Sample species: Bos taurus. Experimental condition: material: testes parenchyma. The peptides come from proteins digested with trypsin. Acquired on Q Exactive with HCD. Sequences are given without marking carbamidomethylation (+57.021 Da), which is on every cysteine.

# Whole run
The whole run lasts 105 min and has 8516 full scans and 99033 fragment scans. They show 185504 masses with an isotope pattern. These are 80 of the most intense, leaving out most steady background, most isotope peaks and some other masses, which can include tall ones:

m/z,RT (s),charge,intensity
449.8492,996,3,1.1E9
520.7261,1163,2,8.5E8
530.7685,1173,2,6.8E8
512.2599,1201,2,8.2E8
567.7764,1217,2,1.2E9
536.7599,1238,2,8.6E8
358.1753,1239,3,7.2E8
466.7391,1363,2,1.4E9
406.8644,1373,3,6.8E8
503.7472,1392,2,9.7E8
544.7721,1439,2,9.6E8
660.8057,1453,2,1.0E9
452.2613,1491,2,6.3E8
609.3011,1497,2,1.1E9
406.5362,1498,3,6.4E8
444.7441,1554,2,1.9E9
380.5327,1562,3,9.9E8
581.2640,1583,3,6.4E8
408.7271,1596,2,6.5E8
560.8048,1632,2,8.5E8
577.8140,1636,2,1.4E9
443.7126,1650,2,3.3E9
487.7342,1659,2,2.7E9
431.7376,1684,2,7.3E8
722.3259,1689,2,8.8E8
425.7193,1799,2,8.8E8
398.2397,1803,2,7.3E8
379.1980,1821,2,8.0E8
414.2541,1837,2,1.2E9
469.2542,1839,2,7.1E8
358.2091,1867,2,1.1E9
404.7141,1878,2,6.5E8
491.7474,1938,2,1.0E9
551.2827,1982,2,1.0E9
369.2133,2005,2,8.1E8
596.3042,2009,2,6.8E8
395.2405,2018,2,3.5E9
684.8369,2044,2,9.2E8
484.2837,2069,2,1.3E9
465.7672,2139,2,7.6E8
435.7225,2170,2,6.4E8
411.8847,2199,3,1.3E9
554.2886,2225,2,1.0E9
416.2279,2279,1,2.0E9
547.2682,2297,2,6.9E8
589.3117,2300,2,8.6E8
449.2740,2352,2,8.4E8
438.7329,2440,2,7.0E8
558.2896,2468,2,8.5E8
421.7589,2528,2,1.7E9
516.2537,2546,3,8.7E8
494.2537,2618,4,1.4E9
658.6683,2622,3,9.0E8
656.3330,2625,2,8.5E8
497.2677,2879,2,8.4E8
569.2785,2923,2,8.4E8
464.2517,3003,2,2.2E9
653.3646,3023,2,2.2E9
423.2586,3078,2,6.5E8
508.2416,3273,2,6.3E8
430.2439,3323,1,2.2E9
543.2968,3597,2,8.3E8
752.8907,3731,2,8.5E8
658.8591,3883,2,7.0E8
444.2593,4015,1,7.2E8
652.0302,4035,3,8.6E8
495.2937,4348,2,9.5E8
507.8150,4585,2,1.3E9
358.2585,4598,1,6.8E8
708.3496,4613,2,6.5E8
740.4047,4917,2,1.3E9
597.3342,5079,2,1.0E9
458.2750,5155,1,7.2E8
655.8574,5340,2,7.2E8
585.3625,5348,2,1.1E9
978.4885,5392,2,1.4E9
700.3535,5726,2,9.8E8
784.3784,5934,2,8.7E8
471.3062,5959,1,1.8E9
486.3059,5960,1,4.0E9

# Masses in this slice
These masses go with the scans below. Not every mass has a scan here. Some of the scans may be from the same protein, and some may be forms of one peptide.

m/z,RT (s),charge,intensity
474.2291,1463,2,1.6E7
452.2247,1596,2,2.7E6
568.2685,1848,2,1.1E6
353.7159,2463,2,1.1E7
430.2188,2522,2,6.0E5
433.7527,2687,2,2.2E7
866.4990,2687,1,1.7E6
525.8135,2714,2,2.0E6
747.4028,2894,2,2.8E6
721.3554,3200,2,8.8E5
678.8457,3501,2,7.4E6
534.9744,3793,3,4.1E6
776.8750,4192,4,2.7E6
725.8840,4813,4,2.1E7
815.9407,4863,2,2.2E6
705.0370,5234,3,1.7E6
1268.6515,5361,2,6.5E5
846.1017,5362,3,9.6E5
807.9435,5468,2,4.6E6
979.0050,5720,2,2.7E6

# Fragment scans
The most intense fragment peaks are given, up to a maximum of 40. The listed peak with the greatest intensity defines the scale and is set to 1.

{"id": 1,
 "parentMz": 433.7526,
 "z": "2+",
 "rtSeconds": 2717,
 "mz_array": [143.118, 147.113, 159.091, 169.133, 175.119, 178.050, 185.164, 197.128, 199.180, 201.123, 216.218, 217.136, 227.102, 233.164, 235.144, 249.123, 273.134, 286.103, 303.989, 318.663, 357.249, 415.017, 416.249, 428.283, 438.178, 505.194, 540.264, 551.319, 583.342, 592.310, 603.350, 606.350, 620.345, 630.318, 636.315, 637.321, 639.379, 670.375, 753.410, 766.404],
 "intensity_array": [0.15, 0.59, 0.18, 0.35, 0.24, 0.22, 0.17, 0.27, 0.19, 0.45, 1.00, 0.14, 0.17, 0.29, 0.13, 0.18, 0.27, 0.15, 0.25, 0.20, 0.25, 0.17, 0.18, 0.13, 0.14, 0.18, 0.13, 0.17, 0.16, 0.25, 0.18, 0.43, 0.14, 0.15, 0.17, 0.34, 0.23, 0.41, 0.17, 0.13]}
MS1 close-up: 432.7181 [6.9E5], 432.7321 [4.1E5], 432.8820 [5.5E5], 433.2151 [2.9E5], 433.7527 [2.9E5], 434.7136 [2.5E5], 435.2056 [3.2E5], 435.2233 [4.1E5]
Leading candidate: PVSPEPIK (prob. 0.95)
From: Chromosome alignment-maintaining phosphoprotein 1 (CHAMP1, A0AAA9T9D3)
Peaks accounted for:
147.113,y1
357.249,y3
583.342,y5
670.375,y6
197.128,b2
169.133,a2

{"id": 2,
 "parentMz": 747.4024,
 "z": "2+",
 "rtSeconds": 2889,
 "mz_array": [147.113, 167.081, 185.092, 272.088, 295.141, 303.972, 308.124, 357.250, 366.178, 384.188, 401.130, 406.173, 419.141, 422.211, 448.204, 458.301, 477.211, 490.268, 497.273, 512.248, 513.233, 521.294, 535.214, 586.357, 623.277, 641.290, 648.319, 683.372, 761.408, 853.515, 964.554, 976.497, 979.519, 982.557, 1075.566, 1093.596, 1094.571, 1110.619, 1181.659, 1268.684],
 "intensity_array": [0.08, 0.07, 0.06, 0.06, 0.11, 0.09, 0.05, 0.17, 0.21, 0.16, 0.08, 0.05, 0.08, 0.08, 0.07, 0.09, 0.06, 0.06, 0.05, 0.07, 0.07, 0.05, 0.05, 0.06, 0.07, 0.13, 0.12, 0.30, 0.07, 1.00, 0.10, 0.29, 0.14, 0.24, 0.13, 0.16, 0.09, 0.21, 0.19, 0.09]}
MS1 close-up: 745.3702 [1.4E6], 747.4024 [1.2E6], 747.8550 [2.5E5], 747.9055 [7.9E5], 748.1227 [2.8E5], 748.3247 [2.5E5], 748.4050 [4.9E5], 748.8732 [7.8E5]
Leading candidate: AGPSAQEPGIQTPLK (prob. 0.99)
From: C-Jun-amino-terminal kinase-interacting protein 4 (SPAG9, A0A3Q1NAH5)
Peaks accounted for:
147.113,y1
357.250,y3
458.301,y4
586.357,y5
853.515,y8
982.557,y9
1110.619,y10
1181.659,y11
1268.684,y12
683.372,y13++
384.188,b5
512.248,b6
641.290,b7
964.554,y9-H2O
1093.596,y10-NH3
295.141,b4-H2O
366.178,b5-H2O
623.277,b7-H2O
167.081,int. PS-H2O
185.092,int. PS
497.273,int. PGIQT
513.233,int. PSAQE

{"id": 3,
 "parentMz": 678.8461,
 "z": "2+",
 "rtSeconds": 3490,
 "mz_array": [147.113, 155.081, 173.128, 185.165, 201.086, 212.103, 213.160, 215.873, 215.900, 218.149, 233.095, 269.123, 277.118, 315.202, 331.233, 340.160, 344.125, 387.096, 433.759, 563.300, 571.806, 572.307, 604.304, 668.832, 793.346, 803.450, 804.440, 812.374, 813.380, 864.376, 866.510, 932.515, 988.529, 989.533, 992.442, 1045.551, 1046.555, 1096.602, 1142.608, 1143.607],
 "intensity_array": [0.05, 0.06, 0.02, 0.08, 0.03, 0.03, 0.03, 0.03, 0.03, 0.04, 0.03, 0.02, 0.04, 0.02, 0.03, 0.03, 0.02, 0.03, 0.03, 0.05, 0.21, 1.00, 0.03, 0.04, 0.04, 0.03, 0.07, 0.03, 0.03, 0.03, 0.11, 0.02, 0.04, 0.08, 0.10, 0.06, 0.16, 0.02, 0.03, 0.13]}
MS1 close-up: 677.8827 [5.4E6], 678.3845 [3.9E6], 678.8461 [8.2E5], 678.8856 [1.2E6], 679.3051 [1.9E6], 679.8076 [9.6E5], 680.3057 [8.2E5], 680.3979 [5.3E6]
Leading candidate: EMTEPLNLNPAK (prob. 0.90)
From: N-acylneuraminate cytidylyltransferase (CMAS, Q3SZM5)
Peaks accounted for:
147.113,y1
218.149,y2
315.202,y3
866.510,y8
433.759,y8++
1096.602,y10
344.125,b3-H2O
233.095,a2

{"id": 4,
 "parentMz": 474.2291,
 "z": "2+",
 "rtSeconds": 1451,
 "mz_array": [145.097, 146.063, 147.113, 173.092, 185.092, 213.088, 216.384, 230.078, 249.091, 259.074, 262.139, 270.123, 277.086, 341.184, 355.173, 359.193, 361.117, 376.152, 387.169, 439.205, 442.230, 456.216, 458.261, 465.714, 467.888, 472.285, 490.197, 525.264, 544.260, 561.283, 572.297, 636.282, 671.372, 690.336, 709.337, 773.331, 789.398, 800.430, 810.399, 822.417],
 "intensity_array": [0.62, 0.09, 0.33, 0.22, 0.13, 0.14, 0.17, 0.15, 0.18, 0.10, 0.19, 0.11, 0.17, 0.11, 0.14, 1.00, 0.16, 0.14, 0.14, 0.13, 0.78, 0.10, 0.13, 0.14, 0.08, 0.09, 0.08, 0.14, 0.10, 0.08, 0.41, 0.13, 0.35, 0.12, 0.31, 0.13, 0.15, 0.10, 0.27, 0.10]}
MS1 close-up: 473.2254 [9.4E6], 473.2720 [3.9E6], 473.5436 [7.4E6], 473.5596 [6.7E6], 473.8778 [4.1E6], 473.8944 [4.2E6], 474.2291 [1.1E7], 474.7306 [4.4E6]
Leading candidate: M(+15.99)EVNVPDK (prob. 0.99)
From: N-acylneuraminate cytidylyltransferase (CMAS, Q3SZM5)
Peaks accounted for:
147.113,y1
262.139,y2
359.193,y3
458.261,y4
572.297,y5
671.372,y6
277.086,b2
376.152,b3
490.197,b4
341.184,y3-H2O
213.088,b2-CH4SO
259.074,b2-H2O
525.264,b5-CH4SO
249.091,a2
442.230,parent-CH4SO++
465.714,parent-NH3++

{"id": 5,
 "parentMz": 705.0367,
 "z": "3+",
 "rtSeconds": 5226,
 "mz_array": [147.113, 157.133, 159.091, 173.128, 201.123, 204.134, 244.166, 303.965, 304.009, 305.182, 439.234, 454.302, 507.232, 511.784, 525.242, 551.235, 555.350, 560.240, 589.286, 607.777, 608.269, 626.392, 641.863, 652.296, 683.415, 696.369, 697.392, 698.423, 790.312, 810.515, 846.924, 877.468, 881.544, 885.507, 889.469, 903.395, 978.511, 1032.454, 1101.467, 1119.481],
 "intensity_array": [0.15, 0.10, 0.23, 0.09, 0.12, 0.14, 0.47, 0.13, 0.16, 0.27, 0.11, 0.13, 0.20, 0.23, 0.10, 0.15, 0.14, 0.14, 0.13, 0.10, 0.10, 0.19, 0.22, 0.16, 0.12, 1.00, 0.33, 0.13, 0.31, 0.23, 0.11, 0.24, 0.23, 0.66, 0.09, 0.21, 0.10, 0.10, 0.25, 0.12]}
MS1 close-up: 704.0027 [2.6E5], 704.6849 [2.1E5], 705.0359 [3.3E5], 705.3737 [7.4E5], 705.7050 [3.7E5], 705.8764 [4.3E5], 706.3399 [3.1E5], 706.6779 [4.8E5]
Leading candidate: RGTDECAIESIALAATPIPK (prob. 0.99)
From: Dipeptidyl peptidase 1 (CTSC, Q3ZCJ8)
Peaks accounted for:
147.113,y1
244.166,y2
454.302,y4
555.350,y5
626.392,y6
810.515,y8
881.544,y9
790.312,b7
903.395,b8
1032.454,b9
1119.481,b10
560.240,b10++
652.296,b12++
305.182,y6-NH3++
1101.467,b10-H2O
551.235,b10-H2O++
607.777,b11-H2O++
608.269,b11-NH3++
173.128,int. SI-CO
201.123,int. SI

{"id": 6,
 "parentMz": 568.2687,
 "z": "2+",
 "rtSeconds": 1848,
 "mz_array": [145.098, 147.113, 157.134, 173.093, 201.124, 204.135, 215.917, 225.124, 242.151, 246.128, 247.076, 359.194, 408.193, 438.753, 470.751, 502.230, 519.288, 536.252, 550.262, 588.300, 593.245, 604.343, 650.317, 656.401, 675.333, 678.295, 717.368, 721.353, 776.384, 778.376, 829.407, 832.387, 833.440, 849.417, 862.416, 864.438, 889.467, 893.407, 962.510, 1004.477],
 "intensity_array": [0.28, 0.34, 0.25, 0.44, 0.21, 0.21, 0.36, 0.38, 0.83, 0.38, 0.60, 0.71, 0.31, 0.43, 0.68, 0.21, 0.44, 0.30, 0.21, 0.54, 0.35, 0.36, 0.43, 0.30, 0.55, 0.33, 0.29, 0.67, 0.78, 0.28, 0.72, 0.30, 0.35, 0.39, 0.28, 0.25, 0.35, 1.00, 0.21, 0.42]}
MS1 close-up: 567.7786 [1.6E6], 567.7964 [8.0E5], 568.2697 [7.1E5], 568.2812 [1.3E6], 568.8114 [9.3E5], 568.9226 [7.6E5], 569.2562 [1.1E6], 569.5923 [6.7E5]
Leading candidate: MDITSPEQSK (prob. 0.99)
From: Chromosome alignment-maintaining phosphoprotein 1 (CHAMP1, A0AAA9T9D3)
Peaks accounted for:
147.113,y1
588.300,y5
675.333,y6
776.384,y7
889.467,y8
247.076,b2
Apparently also in the isolation window: TAIQAAGYPDK/2 at m/z 567.80, with b2 173.093, y3 359.194, y6 650.317, y7 721.353, y8 849.417

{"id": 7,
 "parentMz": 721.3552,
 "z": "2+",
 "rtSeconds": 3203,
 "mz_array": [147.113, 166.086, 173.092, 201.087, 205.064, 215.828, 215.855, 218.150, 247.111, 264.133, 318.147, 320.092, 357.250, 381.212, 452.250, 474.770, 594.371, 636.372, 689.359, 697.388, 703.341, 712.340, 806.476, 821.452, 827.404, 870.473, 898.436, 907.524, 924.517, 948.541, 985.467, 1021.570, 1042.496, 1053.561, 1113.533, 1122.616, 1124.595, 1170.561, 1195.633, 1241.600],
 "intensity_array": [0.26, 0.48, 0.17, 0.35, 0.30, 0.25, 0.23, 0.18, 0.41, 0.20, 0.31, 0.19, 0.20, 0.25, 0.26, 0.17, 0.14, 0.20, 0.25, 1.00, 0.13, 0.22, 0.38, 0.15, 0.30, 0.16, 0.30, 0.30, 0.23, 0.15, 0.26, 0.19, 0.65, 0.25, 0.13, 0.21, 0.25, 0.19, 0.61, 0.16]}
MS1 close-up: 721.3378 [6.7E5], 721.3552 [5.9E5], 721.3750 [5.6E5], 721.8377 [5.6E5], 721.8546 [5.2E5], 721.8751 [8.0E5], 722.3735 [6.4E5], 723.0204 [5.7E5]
Leading candidate: M(+15.99)GDTNTGLALAYAK (prob. 0.99)
From: von Willebrand factor A domain-containing protein 1 (VWA1, A6QLN9)
Peaks accounted for:
147.113,y1
218.150,y2
381.212,y3
452.250,y4
636.372,y6
806.476,y8
907.524,y9
1021.570,y10
1122.616,y11
205.064,b2
320.092,b3
689.359,parent-CH4SO++
Apparently also in the isolation window: VM(+15.99)AAENIPENPLK/2 at m/z 721.38, with b2 247.111, b3 318.147, y3 357.250, y6 697.388, y8 924.517, y9 1053.561, y10 1124.595, y11 1195.633

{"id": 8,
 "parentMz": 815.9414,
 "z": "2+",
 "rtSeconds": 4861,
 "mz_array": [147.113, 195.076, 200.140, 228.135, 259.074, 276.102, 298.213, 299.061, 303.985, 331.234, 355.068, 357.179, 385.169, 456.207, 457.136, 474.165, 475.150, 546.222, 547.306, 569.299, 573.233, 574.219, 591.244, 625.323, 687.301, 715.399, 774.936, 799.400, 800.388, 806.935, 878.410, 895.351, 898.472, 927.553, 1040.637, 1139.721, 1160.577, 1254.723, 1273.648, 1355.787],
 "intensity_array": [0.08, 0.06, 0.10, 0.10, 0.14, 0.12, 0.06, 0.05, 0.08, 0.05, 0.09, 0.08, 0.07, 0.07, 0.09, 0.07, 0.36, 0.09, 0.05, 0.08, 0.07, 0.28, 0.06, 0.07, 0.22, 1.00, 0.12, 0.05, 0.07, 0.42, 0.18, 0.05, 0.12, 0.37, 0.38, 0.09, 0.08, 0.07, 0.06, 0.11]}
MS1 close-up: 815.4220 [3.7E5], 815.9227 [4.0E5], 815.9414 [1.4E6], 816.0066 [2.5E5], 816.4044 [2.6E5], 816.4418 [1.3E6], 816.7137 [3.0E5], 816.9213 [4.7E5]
Leading candidate: QM(+15.99)TDVLLVPATDALK (prob. 0.99)
From: Nuclear pore complex protein Nup93 (NUP93, A5PJZ5)
Peaks accounted for:
147.113,y1
331.234,y3
547.306,y5
715.399,y7
927.553,y9
1040.637,y10
1254.723,y12
1355.787,y13
276.102,b2
591.244,b5
259.074,b2-NH3
474.165,b4-H2O
475.150,b4-NH3
573.233,b5-H2O
574.219,b5-NH3
687.301,b6-NH3
799.400,b7-H2O
800.388,b7-NH3
898.472,b8-H2O
806.935,parent-H2O++
385.169,int. PATD
456.207,int. PATDA

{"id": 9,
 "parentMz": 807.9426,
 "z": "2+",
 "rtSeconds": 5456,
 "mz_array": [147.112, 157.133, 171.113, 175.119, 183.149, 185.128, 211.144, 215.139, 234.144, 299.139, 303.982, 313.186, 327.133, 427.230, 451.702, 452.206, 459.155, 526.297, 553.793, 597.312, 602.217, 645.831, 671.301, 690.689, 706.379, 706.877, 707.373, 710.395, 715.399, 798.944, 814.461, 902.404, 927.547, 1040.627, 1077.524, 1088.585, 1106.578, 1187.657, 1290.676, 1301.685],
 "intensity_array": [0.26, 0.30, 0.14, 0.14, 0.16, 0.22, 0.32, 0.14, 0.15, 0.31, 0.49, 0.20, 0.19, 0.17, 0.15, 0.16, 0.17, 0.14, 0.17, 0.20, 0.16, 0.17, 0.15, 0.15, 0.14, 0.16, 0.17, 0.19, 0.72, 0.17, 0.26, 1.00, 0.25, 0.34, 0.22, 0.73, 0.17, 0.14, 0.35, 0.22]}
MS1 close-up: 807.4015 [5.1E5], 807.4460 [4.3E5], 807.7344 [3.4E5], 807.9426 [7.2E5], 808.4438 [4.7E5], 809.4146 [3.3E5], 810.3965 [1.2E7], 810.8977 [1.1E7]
Against scan 8, the neutral mass is about 16.00 Da lighter. Recurring here: scan 8's y1, y7, y9 and y10.
Leading candidate: QMTDVLLVPATDALK (prob. 0.90)
From: Nuclear pore complex protein Nup93 (NUP93, A5PJZ5)
Peaks accounted for:
147.112,y1
715.399,y7
814.461,y8
927.547,y9
1040.627,y10
459.155,b4-NH3
671.301,b6-NH3
798.944,parent-H2O++

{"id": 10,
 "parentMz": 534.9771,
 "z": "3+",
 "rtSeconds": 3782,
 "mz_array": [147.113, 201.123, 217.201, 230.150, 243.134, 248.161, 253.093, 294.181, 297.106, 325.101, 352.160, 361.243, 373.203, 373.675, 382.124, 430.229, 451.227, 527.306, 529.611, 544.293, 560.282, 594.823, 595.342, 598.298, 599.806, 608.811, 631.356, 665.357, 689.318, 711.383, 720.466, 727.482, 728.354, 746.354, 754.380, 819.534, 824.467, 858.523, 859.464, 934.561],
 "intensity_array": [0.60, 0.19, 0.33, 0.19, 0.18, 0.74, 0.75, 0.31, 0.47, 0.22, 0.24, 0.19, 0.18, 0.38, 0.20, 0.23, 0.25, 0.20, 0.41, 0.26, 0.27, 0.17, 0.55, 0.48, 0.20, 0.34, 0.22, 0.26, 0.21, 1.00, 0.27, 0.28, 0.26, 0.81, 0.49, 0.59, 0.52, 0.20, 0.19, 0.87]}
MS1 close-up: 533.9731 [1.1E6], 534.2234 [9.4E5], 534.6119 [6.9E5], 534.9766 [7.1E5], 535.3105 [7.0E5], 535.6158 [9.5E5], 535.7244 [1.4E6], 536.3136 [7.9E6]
Leading candidate: GVEKPPHMAALILAR (prob. 0.60)
From: N-acylneuraminate cytidylyltransferase (CMAS, Q3SZM5), if the peptide is right
Peaks accounted for:
727.482,y7
858.523,y8
595.342,y11++
373.203,b7++

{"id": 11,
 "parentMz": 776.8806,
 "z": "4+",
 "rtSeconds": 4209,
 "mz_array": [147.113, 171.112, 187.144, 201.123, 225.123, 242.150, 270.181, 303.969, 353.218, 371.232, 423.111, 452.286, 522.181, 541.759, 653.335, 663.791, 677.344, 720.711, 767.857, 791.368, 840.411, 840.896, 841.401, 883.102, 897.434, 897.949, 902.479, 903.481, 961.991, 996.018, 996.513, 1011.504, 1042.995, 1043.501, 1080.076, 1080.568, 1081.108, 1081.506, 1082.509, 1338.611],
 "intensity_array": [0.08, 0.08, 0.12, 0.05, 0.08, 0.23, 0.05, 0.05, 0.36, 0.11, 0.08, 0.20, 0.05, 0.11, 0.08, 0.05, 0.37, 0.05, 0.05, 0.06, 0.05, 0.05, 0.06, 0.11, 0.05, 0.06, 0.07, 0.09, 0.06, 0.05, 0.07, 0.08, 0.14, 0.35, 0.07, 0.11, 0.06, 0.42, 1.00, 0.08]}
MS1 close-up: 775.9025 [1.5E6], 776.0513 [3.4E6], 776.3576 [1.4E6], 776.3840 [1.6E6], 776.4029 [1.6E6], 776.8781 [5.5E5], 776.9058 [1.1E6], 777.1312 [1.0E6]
Leading candidate: LQESPEDM(+15.99)PAGQTPHTVVLFAHNDLVDK (prob. 0.90)
From: DNA replication licensing factor MCM4 (MCM4, A0AAA9S1P6)
Peaks accounted for:
147.113,y1
840.411,y7
903.481,y16++
996.018,y18++
1080.076,y20++
883.102,y24+++
242.150,b2
225.123,b2-NH3
996.513,y18++ 13C

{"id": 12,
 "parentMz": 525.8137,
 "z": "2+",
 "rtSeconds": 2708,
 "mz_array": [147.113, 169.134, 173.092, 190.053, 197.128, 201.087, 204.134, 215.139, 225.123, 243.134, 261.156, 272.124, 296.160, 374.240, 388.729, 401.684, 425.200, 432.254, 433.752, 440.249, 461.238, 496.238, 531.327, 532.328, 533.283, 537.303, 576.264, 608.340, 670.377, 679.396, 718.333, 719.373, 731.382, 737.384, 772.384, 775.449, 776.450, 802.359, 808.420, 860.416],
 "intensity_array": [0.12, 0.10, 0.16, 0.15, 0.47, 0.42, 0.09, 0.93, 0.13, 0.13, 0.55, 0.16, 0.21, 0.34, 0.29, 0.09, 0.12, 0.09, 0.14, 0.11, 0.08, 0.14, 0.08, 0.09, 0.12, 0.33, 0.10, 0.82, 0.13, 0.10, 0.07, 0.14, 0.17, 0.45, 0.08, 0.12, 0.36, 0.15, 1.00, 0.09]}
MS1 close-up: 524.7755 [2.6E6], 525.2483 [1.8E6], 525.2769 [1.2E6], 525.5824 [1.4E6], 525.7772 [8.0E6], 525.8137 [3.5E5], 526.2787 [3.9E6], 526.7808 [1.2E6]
Leading candidate: LAPVSPEPIK (prob. 0.90)
From: Chromosome alignment-maintaining phosphoprotein 1 (CHAMP1, A0AAA9T9D3)
Peaks accounted for:
147.113,y1
670.377,y6
433.752,y8++

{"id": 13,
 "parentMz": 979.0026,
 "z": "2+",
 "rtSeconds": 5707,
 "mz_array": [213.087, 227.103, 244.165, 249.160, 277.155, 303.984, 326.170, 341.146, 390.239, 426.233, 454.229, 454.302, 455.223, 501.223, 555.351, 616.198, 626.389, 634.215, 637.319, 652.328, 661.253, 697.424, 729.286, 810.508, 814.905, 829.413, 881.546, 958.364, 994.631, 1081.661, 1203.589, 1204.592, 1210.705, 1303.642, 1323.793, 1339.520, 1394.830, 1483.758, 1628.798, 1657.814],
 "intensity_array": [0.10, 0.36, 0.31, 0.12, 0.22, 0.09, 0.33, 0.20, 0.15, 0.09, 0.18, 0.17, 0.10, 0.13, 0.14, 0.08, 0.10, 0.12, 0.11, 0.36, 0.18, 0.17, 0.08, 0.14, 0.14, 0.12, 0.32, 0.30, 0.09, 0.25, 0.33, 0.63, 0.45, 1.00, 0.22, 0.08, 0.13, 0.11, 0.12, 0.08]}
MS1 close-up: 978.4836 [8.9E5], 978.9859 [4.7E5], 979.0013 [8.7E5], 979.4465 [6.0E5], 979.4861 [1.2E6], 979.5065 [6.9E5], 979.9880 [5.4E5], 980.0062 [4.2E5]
Relative to scan 5, this peptide measures about 156.10 Da lighter. The peaks in common include that scan's y2, y4, y5, y6, y8 and y9. Moved by the same mass: scan 5's b7 to 634.215 (b6 here).
Leading candidate: GTDECAIESIALAATPIPK (prob. 0.99)
From: Dipeptidyl peptidase 1 (CTSC, Q3ZCJ8)
Peaks accounted for:
244.165,y2
454.302,y4
555.351,y5
626.389,y6
697.424,y7
810.508,y8
881.546,y9
994.631,y10
1081.661,y11
1210.705,y12
1323.793,y13
1394.830,y14
634.215,b6
616.198,b6-H2O
729.286,b7-H2O

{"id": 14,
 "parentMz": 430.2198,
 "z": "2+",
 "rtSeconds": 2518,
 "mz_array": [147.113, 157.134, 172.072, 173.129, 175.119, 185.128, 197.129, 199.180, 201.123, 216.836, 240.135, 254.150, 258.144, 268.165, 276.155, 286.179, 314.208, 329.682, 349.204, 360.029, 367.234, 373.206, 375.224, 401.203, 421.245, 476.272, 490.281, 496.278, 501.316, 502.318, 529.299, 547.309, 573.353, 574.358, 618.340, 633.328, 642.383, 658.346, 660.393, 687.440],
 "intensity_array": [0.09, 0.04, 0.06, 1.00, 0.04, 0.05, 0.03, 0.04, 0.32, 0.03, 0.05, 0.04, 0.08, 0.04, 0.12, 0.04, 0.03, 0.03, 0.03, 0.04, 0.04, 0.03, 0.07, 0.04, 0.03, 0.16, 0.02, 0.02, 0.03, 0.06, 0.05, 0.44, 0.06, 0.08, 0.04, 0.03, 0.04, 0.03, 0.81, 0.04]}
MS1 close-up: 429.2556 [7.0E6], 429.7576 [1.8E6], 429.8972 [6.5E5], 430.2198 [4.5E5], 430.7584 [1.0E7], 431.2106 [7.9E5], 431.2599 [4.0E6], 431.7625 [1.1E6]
Leading candidate: GGSPDLWK (prob. 0.90)
From: Chromosome alignment-maintaining phosphoprotein 1 (CHAMP1, A0AAA9T9D3)
Peaks accounted for:
147.113,y1
658.346,y5
329.682,y5++

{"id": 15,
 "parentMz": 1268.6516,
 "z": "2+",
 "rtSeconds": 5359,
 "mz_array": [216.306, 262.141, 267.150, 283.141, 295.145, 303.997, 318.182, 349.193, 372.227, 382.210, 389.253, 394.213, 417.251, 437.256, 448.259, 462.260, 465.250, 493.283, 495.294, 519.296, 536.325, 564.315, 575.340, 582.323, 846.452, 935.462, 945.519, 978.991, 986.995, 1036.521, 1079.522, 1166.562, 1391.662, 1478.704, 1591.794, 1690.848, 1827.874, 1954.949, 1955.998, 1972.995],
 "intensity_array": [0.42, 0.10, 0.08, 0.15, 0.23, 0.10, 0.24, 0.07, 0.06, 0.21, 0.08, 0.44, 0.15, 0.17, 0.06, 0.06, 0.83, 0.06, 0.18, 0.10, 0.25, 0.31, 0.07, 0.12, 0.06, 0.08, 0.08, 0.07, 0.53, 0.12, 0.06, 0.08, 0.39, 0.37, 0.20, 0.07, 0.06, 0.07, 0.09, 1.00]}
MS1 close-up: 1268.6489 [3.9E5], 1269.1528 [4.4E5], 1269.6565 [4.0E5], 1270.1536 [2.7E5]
Leading candidate: FFVAVPGQVISPQSGSSGTDLTVDK (prob. 0.99)
From: C-Jun-amino-terminal kinase-interacting protein 4 (SPAG9, A0A3Q1NAH5)
Peaks accounted for:
262.141,y2
462.260,y4
575.340,y5
935.462,y9
1079.522,y11
1166.562,y12
1391.662,y14
1478.704,y15
1591.794,y16
1690.848,y17
1972.995,y20
986.995,y20++
1036.521,y21++
295.145,b2
394.213,b3
465.250,b4
564.315,b5
846.452,b8
945.519,b9
1954.949,y20-H2O
267.150,a2
437.256,a4
536.325,a5
283.141,int. PGQ
318.182,int. FVA
382.210,int. VPGQ
417.251,int. FVAV
495.294,int. PGQVI
582.323,int. PGQVIS

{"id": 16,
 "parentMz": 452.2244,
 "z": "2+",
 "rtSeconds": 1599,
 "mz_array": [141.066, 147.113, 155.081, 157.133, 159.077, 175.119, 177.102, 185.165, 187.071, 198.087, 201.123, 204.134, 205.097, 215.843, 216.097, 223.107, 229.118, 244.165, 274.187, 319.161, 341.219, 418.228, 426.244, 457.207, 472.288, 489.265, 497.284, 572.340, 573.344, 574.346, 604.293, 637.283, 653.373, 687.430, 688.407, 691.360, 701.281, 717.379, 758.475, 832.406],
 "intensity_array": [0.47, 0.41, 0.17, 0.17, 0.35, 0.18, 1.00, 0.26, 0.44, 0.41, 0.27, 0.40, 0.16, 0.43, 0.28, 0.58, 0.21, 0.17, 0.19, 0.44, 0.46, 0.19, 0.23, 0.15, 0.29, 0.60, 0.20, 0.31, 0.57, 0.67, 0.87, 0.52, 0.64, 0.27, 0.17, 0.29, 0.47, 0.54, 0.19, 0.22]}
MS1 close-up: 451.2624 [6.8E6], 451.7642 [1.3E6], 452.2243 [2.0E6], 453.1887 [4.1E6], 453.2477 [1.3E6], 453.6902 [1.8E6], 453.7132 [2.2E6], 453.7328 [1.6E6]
Leading candidate: ADLDAVDGK (prob. 0.99)
From: Chromosome alignment-maintaining phosphoprotein 1 (CHAMP1, A0AAA9T9D3)
Peaks accounted for:
147.113,y1
204.134,y2
319.161,y3
418.228,y4
489.265,y5
604.293,y6
717.379,y7
832.406,y8
187.071,b2
159.077,a2

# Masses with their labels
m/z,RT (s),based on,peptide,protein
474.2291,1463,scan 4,M(+15.99)EVNVPDK,CMAS
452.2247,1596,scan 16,ADLDAVDGK,CHAMP1
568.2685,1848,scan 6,MDITSPEQSK,CHAMP1
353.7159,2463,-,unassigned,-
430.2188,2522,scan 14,GGSPDLWK,CHAMP1
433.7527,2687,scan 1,PVSPEPIK,CHAMP1
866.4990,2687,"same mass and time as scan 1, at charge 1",PVSPEPIK,CHAMP1
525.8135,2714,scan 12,LAPVSPEPIK,CHAMP1
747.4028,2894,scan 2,AGPSAQEPGIQTPLK,SPAG9
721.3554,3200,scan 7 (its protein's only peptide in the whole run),M(+15.99)GDTNTGLALAYAK,VWA1 (rests on one peptide)
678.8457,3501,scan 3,EMTEPLNLNPAK,CMAS
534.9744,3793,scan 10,GVEKPPHMAALILAR (uncertain),"CMAS, if the peptide is right"
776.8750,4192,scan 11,LQESPEDM(+15.99)PAGQTPHTVVLFAHNDLVDK,MCM4
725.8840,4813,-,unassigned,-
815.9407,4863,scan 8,QM(+15.99)TDVLLVPATDALK,NUP93
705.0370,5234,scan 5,RGTDECAIESIALAATPIPK,CTSC
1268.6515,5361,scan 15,FFVAVPGQVISPQSGSSGTDLTVDK,SPAG9
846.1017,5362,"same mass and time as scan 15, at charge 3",FFVAVPGQVISPQSGSSGTDLTVDK,SPAG9
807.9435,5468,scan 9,QMTDVLLVPATDALK,NUP93
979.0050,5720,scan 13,GTDECAIESIALAATPIPK,CTSC

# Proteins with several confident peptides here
- Scans 1, 6, 12, 14 and 16: 5 peptides of Chromosome alignment-maintaining phosphoprotein 1 (CHAMP1, A0AAA9T9D3). These scans cover residues 309-318, 562-569, 727-735 and 759-768 of its 900 residues.
- Scans 2 and 15: 2 peptides of C-Jun-amino-terminal kinase-interacting protein 4 (SPAG9, A0A3Q1NAH5). These scans cover residues 1227-1266 of its 1320 residues.
- Scans 3 and 4: 2 peptides of N-acylneuraminate cytidylyltransferase (CMAS, Q3SZM5). These scans cover residues 189-200 and 343-350 of its 434 residues. Scan 10 may belong here too.
- Scans 5 and 13: 2 peptides of Dipeptidyl peptidase 1 (CTSC, Q3ZCJ8). These scans cover residues 443-462 of its 463 residues.